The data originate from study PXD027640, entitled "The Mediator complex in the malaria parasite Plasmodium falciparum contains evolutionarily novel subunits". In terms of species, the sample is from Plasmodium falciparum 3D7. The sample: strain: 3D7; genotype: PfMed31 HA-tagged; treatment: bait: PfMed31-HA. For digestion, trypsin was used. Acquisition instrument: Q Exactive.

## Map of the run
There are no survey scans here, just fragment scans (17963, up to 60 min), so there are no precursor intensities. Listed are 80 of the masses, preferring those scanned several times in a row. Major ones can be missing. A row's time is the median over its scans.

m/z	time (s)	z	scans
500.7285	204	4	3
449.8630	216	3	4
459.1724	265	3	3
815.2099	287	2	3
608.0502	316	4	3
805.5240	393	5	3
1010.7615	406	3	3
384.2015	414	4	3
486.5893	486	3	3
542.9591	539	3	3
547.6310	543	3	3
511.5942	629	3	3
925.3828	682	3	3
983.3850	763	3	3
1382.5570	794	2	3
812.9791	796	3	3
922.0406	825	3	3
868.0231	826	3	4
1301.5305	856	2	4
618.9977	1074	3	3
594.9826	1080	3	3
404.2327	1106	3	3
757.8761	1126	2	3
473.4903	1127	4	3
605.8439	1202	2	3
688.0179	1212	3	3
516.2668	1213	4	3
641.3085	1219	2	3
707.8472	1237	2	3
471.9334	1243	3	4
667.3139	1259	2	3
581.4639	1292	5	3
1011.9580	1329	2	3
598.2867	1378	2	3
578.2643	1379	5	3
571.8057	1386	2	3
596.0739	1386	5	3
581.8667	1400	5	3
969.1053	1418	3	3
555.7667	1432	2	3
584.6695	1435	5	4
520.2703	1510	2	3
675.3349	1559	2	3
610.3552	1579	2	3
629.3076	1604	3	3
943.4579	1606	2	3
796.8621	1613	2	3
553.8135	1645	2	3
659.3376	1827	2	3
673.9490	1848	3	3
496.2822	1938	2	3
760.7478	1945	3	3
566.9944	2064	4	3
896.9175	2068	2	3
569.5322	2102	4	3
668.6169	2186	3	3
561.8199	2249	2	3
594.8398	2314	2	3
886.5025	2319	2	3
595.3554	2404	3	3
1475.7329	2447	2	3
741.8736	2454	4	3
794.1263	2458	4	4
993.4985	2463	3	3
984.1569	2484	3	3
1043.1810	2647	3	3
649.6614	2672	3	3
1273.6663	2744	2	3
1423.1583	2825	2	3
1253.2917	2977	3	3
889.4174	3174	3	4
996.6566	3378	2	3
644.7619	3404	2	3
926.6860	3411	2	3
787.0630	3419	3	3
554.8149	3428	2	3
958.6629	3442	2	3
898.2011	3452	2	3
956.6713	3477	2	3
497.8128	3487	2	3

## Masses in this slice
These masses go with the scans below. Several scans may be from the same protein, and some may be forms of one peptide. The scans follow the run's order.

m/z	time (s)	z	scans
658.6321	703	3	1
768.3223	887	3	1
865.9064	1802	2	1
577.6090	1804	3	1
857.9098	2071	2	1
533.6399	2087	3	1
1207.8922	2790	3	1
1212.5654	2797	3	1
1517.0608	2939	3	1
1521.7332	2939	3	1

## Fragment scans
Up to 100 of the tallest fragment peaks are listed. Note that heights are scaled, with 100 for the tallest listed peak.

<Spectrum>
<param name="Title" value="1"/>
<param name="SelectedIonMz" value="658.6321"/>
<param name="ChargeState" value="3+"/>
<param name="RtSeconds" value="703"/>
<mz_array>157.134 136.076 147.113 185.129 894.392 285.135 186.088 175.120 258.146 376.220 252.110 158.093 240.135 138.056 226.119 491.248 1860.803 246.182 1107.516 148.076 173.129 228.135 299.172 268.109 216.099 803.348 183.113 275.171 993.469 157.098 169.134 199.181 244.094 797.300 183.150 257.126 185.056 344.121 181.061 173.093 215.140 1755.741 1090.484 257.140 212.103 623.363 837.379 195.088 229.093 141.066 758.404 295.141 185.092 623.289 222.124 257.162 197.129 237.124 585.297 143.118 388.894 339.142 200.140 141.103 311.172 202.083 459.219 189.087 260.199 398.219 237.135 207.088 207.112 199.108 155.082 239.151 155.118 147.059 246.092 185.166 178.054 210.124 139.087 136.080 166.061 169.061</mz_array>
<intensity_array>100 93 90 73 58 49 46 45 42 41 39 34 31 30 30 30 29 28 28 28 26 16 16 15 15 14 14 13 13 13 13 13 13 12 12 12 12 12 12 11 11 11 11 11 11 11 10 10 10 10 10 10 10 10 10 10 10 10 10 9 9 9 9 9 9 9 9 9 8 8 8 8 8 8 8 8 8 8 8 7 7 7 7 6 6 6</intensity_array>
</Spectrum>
Proposed peptides: {"IANAMNDHNVGTNMDTQK": "confident, 99%"}
Protein: Insulinase, putative (PF3D7_1118300, Q8III5)
Marked peaks: 147.113 = y1+; 275.171 = y2+; 376.220 = y3+; 491.248 = y4+; 837.379 = y7+; 993.469 = y9+; 1107.516 = y10+; 1860.803 = y17+; 185.129 = b2+; 299.172 = b3+; 257.162 = y2-H2O+; 258.146 = y2-NH3+; 237.124 = y4-H2O++; 1090.484 = y10-NH3+; 157.134 = a2+; 257.126 = internal ANA

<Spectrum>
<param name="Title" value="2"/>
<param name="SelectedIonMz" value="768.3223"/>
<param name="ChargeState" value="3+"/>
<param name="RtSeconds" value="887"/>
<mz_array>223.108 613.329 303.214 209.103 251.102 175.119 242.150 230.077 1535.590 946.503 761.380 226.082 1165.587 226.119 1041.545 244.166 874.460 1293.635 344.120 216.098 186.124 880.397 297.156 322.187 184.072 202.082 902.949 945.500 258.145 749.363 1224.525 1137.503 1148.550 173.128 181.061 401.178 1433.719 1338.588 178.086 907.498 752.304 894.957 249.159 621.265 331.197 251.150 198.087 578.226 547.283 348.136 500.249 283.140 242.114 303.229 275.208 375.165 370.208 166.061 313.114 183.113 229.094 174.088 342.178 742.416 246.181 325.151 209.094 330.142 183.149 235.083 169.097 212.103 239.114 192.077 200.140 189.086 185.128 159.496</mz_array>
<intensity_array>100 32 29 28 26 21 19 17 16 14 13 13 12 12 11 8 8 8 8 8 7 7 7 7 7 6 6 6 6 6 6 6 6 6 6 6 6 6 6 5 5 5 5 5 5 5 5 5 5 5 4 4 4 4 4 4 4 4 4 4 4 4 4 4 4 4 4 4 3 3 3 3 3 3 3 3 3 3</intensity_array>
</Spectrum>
Proposed peptides: {"SYLDNNEENSEQMNDNMKK": "fairly confident, 90%"}
Protein: Chromatin remodeling protein (PF3D7_1104200, Q8IIW0)
Marked peaks: 275.208 = y2+; 749.363 = y6+; 880.397 = y7+; 1137.503 = y9+; 1224.525 = y10+; 1338.588 = y11+; 251.102 = b2+; 223.108 = a2+; 344.120 = internal DNN

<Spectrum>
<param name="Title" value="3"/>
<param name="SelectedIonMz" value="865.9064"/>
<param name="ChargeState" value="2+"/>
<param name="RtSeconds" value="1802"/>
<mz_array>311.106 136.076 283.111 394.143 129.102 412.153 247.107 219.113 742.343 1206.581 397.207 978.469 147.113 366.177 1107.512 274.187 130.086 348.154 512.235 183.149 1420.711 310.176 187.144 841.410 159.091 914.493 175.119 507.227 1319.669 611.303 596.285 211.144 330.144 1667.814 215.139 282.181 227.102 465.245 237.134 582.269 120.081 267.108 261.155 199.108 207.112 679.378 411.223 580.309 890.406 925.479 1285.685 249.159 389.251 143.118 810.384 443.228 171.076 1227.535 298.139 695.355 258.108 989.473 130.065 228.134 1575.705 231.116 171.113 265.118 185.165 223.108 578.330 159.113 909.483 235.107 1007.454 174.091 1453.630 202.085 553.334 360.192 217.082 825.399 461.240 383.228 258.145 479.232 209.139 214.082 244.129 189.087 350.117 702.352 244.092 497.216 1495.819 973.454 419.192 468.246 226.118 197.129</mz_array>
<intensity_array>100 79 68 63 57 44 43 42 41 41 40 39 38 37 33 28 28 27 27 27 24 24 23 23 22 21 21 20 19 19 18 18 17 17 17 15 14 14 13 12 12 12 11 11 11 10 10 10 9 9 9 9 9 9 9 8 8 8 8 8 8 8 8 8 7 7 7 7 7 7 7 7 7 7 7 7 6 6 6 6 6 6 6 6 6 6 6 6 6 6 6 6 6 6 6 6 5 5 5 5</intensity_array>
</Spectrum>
Proposed peptides: {"M(+15.99)YTIVEHVMVDSYK": "confident, 99%"}
Protein: 60S ribosomal protein L31 (PF3D7_0503800, Q8I463)
Marked peaks: 147.113 = y1+; 310.176 = y2+; 397.207 = y3+; 512.235 = y4+; 611.303 = y5+; 742.343 = y6+; 841.410 = y7+; 978.469 = y8+; 1107.512 = y9+; 1206.581 = y10+; 1319.669 = y11+; 1420.711 = y12+; 311.106 = b2+; 412.153 = b3+; 890.406 = b7+; 989.473 = b8+; 129.102 = y1-H2O+; 130.086 = y1-NH3+; 702.352 = y12-NH3++; 247.107 = b2-CH4SO+; 348.154 = b3-CH4SO+; 394.143 = b3-H2O+; 461.240 = b4-CH4SO+; 507.227 = b4-H2O+; 925.479 = b8-CH4SO+; 283.111 = a2+; 187.144 = internal TI-CO; 197.129 = internal TI-H2O; 209.139 = internal HV-CO; 215.139 = internal TI; 231.116 = internal VM; 237.134 = internal HV; 265.118 = internal YT; 267.108 = internal EH; 366.177 = internal VEH; 465.245 = internal VEHV; 497.216 = internal EHVM; 136.076 = immonium Y

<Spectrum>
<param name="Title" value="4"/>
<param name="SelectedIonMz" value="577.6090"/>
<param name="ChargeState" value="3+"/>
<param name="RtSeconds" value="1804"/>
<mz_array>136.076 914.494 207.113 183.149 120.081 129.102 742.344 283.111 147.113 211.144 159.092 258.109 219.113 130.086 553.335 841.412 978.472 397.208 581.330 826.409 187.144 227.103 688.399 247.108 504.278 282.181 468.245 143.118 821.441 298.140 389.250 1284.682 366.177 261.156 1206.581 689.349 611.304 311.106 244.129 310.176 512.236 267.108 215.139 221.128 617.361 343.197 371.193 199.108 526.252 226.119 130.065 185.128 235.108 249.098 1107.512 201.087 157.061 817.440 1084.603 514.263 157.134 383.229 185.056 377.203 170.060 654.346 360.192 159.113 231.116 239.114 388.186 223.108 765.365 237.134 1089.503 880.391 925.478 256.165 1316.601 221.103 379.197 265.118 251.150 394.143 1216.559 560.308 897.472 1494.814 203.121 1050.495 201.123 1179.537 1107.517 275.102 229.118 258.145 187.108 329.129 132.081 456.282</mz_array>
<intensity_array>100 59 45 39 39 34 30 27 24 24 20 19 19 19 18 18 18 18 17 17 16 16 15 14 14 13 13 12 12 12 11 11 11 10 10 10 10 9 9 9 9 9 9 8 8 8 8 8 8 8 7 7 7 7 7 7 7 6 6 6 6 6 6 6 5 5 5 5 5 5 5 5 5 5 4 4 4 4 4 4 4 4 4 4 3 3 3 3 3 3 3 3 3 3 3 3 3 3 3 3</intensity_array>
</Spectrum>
Same neutral mass as scan 3, in a different charge state and at about the same time. The peaks in common include that scan's y3+, y4+, y5+, y6+, y7+, y8+, y9+ and y10+.
Proposed peptides: {"M(+15.99)YTIVEHVMVDSYK": "confident, 99%"}
Protein: 60S ribosomal protein L31 (PF3D7_0503800, Q8I463)
Marked peaks: 147.113 = y1+; 310.176 = y2+; 397.208 = y3+; 199.108 = y3++; 512.236 = y4+; 611.304 = y5+; 742.344 = y6+; 841.412 = y7+; 978.472 = y8+; 1107.512 = y9+; 1206.581 = y10+; 311.106 = b2+; 129.102 = y1-H2O+; 130.086 = y1-NH3+; 379.197 = y3-H2O+; 1089.503 = y9-H2O+; 247.108 = b2-CH4SO+; 394.143 = b3-H2O+; 560.308 = b5-CH4SO+; 689.349 = b6-CH4SO+; 826.409 = b7-CH4SO+; 925.478 = b8-CH4SO+; 1316.601 = b11-H2O+; 283.111 = a2+; 366.177 = internal VEH; 136.076 = immonium Y

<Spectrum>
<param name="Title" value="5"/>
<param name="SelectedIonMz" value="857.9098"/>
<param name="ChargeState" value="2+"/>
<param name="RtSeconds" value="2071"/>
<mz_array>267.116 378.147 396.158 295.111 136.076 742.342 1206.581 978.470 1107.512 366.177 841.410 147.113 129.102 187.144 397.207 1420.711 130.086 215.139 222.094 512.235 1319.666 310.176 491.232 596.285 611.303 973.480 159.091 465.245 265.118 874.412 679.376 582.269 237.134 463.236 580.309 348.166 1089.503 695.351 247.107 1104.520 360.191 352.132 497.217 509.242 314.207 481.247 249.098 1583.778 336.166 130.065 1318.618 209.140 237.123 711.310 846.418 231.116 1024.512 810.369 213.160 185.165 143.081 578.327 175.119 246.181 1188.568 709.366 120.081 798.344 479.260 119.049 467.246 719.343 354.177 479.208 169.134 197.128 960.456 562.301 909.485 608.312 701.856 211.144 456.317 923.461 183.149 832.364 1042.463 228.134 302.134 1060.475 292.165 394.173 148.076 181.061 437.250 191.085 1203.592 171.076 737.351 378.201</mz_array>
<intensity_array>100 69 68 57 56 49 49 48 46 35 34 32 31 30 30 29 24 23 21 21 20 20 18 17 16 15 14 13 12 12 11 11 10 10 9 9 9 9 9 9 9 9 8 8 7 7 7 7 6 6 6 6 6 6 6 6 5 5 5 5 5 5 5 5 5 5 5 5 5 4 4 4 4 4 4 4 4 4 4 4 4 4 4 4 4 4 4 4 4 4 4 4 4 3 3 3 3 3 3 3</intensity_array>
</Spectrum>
Relative to scan 3, this peptide measures about 15.99 Da lighter. The peaks in common include that scan's y5+, y6+, y7+, y8+, y9+, y10+, y11+ and y12+. Shifted by that mass: that scan's b2+ to 295.111, b3+ to 396.158, b7+ to 874.412, b8+ to 973.480.
Proposed peptides: {"MYTIVEHVMVDSYK": "confident, 99%"}
Protein: 60S ribosomal protein L31 (PF3D7_0503800, Q8I463)
Marked peaks: 147.113 = y1+; 310.176 = y2+; 397.207 = y3+; 512.235 = y4+; 611.303 = y5+; 742.342 = y6+; 841.410 = y7+; 978.470 = y8+; 1107.512 = y9+; 1206.581 = y10+; 1319.666 = y11+; 1420.711 = y12+; 1583.778 = y13+; 295.111 = b2+; 396.158 = b3+; 509.242 = b4+; 608.312 = b5+; 737.351 = b6+; 874.412 = b7+; 973.480 = b8+; 1104.520 = b9+; 1203.592 = b10+; 1318.618 = b11+; 129.102 = y1-H2O+; 130.086 = y1-NH3+; 292.165 = y2-H2O+; 960.456 = y8-H2O+; 1089.503 = y9-H2O+; 1188.568 = y10-H2O+; 701.856 = y12-H2O++; 378.147 = b3-H2O+; 491.232 = b4-H2O+; 719.343 = b6-H2O+; 267.116 = a2+; 481.247 = a4+; 846.418 = a7+; 185.165 = internal IV-CO; 187.144 = internal TI-CO; 197.128 = internal TI-H2O; 209.140 = internal HV-CO; 213.160 = internal IV; 215.139 = internal TI; 231.116 = internal VM; 237.123 = internal YT-CO; 237.134 = internal HV; 247.107 = internal YT-H2O; 265.118 = internal YT; 302.134 = internal VDS; 314.207 = internal TIV; 348.166 = internal VEH-H2O; 360.191 = internal YTI-H2O; 366.177 = internal VEH; 378.201 = internal YTI; 465.245 = internal VEHV; 467.246 = internal HVMV; 479.260 = internal IVEH; 497.217 = internal EHVM; 136.076 = immonium Y

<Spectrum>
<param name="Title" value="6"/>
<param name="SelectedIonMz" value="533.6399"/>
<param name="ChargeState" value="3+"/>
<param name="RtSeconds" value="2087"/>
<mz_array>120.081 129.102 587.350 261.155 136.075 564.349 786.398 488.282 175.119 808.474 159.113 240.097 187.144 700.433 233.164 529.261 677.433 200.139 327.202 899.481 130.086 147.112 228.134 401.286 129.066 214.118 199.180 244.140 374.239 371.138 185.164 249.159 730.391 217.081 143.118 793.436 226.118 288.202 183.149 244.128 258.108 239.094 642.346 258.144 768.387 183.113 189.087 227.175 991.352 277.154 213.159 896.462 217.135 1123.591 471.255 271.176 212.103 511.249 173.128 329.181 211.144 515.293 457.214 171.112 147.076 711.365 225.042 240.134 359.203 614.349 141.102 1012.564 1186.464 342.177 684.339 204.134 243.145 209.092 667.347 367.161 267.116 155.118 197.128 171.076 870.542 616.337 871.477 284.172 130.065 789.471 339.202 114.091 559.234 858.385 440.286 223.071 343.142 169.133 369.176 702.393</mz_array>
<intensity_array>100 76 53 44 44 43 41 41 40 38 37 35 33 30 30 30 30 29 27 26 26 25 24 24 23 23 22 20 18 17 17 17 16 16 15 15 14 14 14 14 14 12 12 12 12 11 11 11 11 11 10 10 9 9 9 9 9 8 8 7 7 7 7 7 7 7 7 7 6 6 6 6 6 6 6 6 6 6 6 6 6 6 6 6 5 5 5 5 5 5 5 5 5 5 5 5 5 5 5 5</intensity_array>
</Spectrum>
Proposed peptides: {"KVEGDISGLLVNINK": "confident, 99%"}
Protein: 26S protease regulatory subunit 7, putative (PF3D7_1311500, Q8IEK3)
Marked peaks: 147.112 = y1+; 261.155 = y2+; 374.239 = y3+; 488.282 = y4+; 587.350 = y5+; 700.433 = y6+; 870.542 = y8+; 529.261 = b5+; 642.346 = b6+; 786.398 = b8+; 899.481 = b9+; 1012.564 = b10+; 129.102 = y1-H2O+; 130.086 = y1-NH3+; 243.145 = y2-H2O+; 244.128 = y2-NH3+; 471.255 = y4-NH3+; 211.144 = b2-NH3+; 339.202 = b3-H2O+; 511.249 = b5-H2O+; 711.365 = b7-H2O+; 768.387 = b8-H2O+; 614.349 = a6+; 240.134 = internal ISG-H2O; 258.144 = internal ISG; 327.202 = internal LVN; 342.177 = internal NIN; 440.286 = internal LLVN

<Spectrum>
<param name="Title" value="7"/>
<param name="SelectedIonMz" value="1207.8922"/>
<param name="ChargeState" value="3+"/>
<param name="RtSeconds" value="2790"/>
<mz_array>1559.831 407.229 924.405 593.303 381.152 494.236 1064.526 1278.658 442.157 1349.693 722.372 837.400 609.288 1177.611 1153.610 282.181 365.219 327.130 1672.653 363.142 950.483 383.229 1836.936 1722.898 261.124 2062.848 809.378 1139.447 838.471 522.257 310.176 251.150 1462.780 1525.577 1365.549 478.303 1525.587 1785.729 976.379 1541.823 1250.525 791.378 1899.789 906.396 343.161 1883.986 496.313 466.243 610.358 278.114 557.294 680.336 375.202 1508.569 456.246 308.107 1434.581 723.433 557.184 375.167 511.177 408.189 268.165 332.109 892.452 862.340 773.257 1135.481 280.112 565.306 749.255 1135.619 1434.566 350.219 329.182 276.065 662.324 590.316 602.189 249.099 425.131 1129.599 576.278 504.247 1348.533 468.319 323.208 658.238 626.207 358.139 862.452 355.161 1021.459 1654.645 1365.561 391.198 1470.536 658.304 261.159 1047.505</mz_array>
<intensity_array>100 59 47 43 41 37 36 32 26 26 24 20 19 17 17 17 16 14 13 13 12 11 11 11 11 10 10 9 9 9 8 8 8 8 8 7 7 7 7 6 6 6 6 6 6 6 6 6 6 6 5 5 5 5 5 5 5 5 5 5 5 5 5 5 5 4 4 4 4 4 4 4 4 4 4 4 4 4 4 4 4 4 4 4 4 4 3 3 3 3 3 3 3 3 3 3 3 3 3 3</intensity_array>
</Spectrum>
Proposed peptides: {"NEHLVSEDPNDDC(+57.02)FINYPLATINLDISDPYK": "confident, 99%"}
Protein: High molecular weight rhoptry protein 2 (RhopH2, C0H571)
Marked peaks: 310.176 = y2+; 407.229 = y3+; 522.257 = y4+; 609.288 = y5+; 722.372 = y6+; 837.400 = y7+; 950.483 = y8+; 1064.526 = y9+; 1177.611 = y10+; 1278.658 = y11+; 1349.693 = y12+; 1462.780 = y13+; 1559.831 = y14+; 1722.898 = y15+; 1836.936 = y16+; 381.152 = b3+; 494.236 = b4+; 593.303 = b5+; 680.336 = b6+; 809.378 = b7+; 924.405 = b8+; 1021.459 = b9+; 1250.525 = b11+; 1365.561 = b12+; 1525.587 = b13+; 1672.653 = b14+; 1785.729 = b15+; 1899.789 = b16+; 2062.848 = b17+; 504.247 = y4-H2O+; 1047.505 = y9-NH3+; 1541.823 = y14-H2O+; 363.142 = b3-H2O+; 576.278 = b5-NH3+; 662.324 = b6-H2O+; 906.396 = b8-H2O+; 1348.533 = b12-NH3+; 1508.569 = b13-NH3+; 1654.645 = b14-H2O+; 466.243 = a4+; 565.306 = a5+; 251.150 = internal HL; 261.124 = internal YP; 261.159 = internal FI; 276.065 = internal DC(+57.02); 278.114 = internal NY; 280.112 = internal C(+57.02)F-CO; 282.181 = internal PLA; 308.107 = internal C(+57.02)F; 327.130 = internal DPN; 329.182 = internal TIN; 332.109 = internal SED; 343.161 = internal NLD; 350.219 = internal HLV; 375.167 = internal NYP; 375.202 = internal FIN; 383.229 = internal PLAT; 391.198 = internal INY; 442.157 = internal DPND; 456.246 = internal INLD; 496.313 = internal PLATI; 602.189 = internal PNDDC(+57.02); 610.358 = internal PLATIN; 749.255 = internal PNDDC(+57.02)F

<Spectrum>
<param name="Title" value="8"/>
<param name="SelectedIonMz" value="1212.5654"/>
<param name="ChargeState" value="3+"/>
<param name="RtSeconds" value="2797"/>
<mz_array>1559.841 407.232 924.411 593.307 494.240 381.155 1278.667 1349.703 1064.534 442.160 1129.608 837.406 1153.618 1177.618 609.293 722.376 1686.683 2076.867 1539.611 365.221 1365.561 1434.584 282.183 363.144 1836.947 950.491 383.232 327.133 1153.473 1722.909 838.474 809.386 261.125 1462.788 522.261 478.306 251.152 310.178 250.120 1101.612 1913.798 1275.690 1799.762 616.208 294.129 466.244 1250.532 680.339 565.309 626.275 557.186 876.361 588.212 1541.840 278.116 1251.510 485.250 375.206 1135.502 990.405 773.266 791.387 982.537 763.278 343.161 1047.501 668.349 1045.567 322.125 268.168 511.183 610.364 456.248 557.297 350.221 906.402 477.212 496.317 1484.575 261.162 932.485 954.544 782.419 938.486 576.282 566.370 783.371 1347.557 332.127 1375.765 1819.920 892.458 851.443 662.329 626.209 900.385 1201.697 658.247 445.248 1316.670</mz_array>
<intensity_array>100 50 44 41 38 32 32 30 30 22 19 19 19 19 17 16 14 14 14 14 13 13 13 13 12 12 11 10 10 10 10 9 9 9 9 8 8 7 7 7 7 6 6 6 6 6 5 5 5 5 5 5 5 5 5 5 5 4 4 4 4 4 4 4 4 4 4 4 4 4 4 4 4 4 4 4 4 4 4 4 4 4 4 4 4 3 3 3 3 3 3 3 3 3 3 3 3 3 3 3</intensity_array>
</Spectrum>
Relative to scan 7, the neutral mass is about 14.02 Da heavier. The peaks in common include that scan's y9+, y10+, y11+, y12+, y13+, y14+, y15+ and y16+. Moved by the same mass: scan 7's b13+ to 1539.611, b14+ to 1686.683, b15+ to 1799.762, b16+ to 1913.798, b17+ to 2076.867.
Proposed peptides: {"NEHLVSEDPNDDC(+71.04)FINYPLATINLDISDPYK": "fairly confident, 90%"}
Protein: High molecular weight rhoptry protein 2 (RhopH2, C0H571)
Marked peaks: 310.178 = y2+; 407.232 = y3+; 522.261 = y4+; 609.293 = y5+; 722.376 = y6+; 837.406 = y7+; 950.491 = y8+; 1064.534 = y9+; 1177.618 = y10+; 1278.667 = y11+; 1349.703 = y12+; 1462.788 = y13+; 1559.841 = y14+; 1722.909 = y15+; 1836.947 = y16+; 381.155 = b3+; 494.240 = b4+; 593.307 = b5+; 680.339 = b6+; 809.386 = b7+; 924.411 = b8+; 1135.502 = b10+; 1250.532 = b11+; 1365.561 = b12+; 1539.611 = b13+; 1686.683 = b14+; 1799.762 = b15+; 900.385 = b15++; 1913.798 = b16+; 2076.867 = b17+; 932.485 = y8-H2O+; 1047.501 = y9-NH3+; 1541.840 = y14-H2O+; 1819.920 = y16-NH3+; 363.144 = b3-H2O+; 477.212 = b4-NH3+; 576.282 = b5-NH3+; 662.329 = b6-H2O+; 906.402 = b8-H2O+; 1347.557 = b12-H2O+; 466.244 = a4+; 565.309 = a5+; 250.120 = internal NY-CO; 251.152 = internal HL; 261.125 = internal YP; 261.162 = internal FI; 278.116 = internal NY; 282.183 = internal PLA; 294.129 = internal C(+71.04)F-CO; 322.125 = internal C(+71.04)F; 327.133 = internal DPN; 343.161 = internal NLD; 350.221 = internal HLV; 375.206 = internal FIN; 383.232 = internal PLAT; 442.160 = internal DPND; 445.248 = internal YPLA; 456.248 = internal INLD; 496.317 = internal PLATI; 610.364 = internal PLATIN; 616.208 = internal PNDDC(+71.04); 763.278 = internal PNDDC(+71.04)F

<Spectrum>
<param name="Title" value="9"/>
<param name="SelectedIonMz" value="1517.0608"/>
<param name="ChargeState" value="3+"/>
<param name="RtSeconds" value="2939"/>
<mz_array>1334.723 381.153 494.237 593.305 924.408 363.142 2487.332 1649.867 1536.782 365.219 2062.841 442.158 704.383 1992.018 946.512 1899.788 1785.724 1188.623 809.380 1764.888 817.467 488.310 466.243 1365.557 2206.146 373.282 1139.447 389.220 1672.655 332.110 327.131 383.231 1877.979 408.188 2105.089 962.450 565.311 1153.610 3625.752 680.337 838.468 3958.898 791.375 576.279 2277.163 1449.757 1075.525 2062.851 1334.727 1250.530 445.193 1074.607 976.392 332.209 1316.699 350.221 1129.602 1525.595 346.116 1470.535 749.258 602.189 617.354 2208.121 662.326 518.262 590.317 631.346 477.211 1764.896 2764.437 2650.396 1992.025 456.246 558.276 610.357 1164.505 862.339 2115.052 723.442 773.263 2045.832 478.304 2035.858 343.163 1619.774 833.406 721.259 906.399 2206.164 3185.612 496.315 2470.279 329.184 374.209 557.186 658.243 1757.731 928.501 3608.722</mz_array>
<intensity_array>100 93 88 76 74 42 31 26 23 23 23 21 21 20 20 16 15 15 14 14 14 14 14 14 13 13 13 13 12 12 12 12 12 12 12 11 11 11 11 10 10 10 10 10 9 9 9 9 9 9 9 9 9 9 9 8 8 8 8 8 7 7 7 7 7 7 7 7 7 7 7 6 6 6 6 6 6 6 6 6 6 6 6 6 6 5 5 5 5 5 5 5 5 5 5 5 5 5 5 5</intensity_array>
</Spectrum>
Relative to scan 7, the neutral mass is about 927.51 Da heavier. The peaks in common include that scan's b7+, b8+, b11+, b12+, b13+, b14+, b16+ and b17+. Moved by the same mass: that scan's y3+ to 1334.723 (y11+ here), y4+ to 1449.757 (y12+ here), y5+ to 1536.782 (y13+ here), y6+ to 1649.867 (y14+ here), y7+ to 1764.888 (y15+ here).
Proposed peptides: {"NEHLVSEDPNDDC(+57.02)FINYPLATINLDISDPYKEISEDLIK": "confident, 99%"}
Protein: High molecular weight rhoptry protein 2 (RhopH2, C0H571)
Marked peaks: 373.282 = y3+; 488.310 = y4+; 617.354 = y5+; 704.383 = y6+; 817.467 = y7+; 946.512 = y8+; 1074.607 = y9+; 1334.723 = y11+; 1449.757 = y12+; 1536.782 = y13+; 1649.867 = y14+; 1764.888 = y15+; 1877.979 = y16+; 1992.018 = y17+; 2105.089 = y18+; 2206.146 = y19+; 2487.332 = y22+; 2650.396 = y23+; 2764.437 = y24+; 3625.752 = y31+; 381.153 = b3+; 494.237 = b4+; 593.305 = b5+; 680.337 = b6+; 809.380 = b7+; 924.408 = b8+; 1250.530 = b11+; 1365.557 = b12+; 1525.595 = b13+; 1672.655 = b14+; 1899.788 = b16+; 2062.841 = b17+; 928.501 = y8-H2O+; 2470.279 = y22-NH3+; 3608.722 = y31-NH3+; 363.142 = b3-H2O+; 477.211 = b4-NH3+; 576.279 = b5-NH3+; 662.326 = b6-H2O+; 791.375 = b7-H2O+; 906.399 = b8-H2O+; 2045.832 = b17-NH3+; 466.243 = a4+; 565.311 = a5+; 327.131 = internal DPN; 329.184 = internal TIN; 332.110 = internal SED; 343.163 = internal NLD; 350.221 = internal HLV; 374.209 = internal YPL; 383.231 = internal PLAT; 389.220 = internal PYK; 442.158 = internal DPND; 445.193 = internal ISED; 456.246 = internal INLD; 496.315 = internal PLATI; 518.262 = internal PYKE; 602.189 = internal PNDDC(+57.02); 610.357 = internal PLATIN; 631.346 = internal PYKEI; 749.258 = internal PNDDC(+57.02)F

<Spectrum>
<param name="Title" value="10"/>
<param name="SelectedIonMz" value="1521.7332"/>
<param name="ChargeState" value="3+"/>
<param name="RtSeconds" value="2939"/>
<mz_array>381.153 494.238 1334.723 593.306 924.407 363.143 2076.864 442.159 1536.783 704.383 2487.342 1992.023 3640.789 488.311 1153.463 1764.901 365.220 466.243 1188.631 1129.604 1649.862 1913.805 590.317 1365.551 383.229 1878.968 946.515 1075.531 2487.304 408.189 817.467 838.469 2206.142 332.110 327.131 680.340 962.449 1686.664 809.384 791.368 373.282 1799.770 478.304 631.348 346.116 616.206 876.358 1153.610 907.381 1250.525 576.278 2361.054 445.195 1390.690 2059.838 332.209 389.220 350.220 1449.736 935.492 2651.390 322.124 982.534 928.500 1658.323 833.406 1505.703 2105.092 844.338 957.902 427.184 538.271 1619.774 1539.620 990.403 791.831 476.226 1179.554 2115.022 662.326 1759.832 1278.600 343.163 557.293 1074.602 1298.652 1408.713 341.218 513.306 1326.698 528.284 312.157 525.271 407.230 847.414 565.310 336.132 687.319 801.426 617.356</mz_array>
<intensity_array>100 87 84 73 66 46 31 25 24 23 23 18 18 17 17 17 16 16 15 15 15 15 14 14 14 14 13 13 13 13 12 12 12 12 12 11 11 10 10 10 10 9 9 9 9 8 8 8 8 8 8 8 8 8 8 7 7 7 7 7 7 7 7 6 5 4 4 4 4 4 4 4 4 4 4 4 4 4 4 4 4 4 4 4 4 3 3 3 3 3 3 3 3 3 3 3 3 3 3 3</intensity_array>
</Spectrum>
Relative to scan 9, this peptide measures about 14.02 Da heavier. The peaks in common include that scan's y12+, y13+, y14+, y15+, y17+, y18+, y19+ and y22+. Shifted by that mass: scan 9's b13+ to 1539.620, b14+ to 1686.664, b16+ to 1913.805, b17+ to 2076.864.
Proposed peptides: {"NEHLVSEDPNDDC(+71.04)FINYPLATINLDISDPYKEISEDLIK": "fairly confident, 90%"}
Protein: High molecular weight rhoptry protein 2 (RhopH2, C0H571)
Marked peaks: 373.282 = y3+; 488.311 = y4+; 617.356 = y5+; 704.383 = y6+; 817.467 = y7+; 946.515 = y8+; 1074.602 = y9+; 1334.723 = y11+; 1449.736 = y12+; 1536.783 = y13+; 1649.862 = y14+; 1764.901 = y15+; 1992.023 = y17+; 2105.092 = y18+; 2206.142 = y19+; 2487.304 = y22+; 381.153 = b3+; 494.238 = b4+; 593.306 = b5+; 680.340 = b6+; 809.384 = b7+; 924.407 = b8+; 1250.525 = b11+; 1365.551 = b12+; 1539.620 = b13+; 1686.664 = b14+; 1799.770 = b15+; 1913.805 = b16+; 2076.864 = b17+; 928.500 = y8-H2O+; 363.143 = b3-H2O+; 476.226 = b4-H2O+; 576.278 = b5-NH3+; 662.326 = b6-H2O+; 791.368 = b7-H2O+; 907.381 = b8-NH3+; 2059.838 = b17-NH3+; 1505.703 = b26-NH3++; 466.243 = a4+; 565.310 = a5+; 322.124 = internal C(+71.04)F; 327.131 = internal DPN; 332.110 = internal SED; 341.218 = internal INL; 343.163 = internal NLD; 350.220 = internal HLV; 383.229 = internal PLAT; 389.220 = internal PYK; 442.159 = internal DPND; 445.195 = internal ISED; 616.206 = internal PNDDC(+71.04); 631.348 = internal PYKEI

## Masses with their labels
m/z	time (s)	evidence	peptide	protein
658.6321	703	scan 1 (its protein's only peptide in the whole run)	IANAMNDHNVGTNMDTQK	Insulinase, putative (Q8III5) (rests on one peptide)
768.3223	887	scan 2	SYLDNNEENSEQMNDNMKK	Chromatin remodeling protein (Q8IIW0)
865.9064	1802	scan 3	M(+15.99)YTIVEHVMVDSYK	60S ribosomal protein L31 (Q8I463)
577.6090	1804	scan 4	M(+15.99)YTIVEHVMVDSYK	60S ribosomal protein L31 (Q8I463)
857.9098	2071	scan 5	MYTIVEHVMVDSYK	60S ribosomal protein L31 (Q8I463)
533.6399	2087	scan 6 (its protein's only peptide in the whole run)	KVEGDISGLLVNINK	26S protease regulatory subunit 7, putative (Q8IEK3) (rests on one peptide)
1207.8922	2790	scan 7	NEHLVSEDPNDDC(+57.02)FINYPLATINLDISDPYK	RhopH2
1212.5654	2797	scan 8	NEHLVSEDPNDDC(+71.04)FINYPLATINLDISDPYK	RhopH2
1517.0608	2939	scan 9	NEHLVSEDPNDDC(+57.02)FINYPLATINLDISDPYKEISEDLIK	RhopH2
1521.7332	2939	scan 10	NEHLVSEDPNDDC(+71.04)FINYPLATINLDISDPYKEISEDLIK	RhopH2

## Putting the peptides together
- Scans 7, 8, 9 and 10: 2 peptides of High molecular weight rhoptry protein 2 (RhopH2, C0H571). These scans cover residues 1332-1370 of its 1378 residues.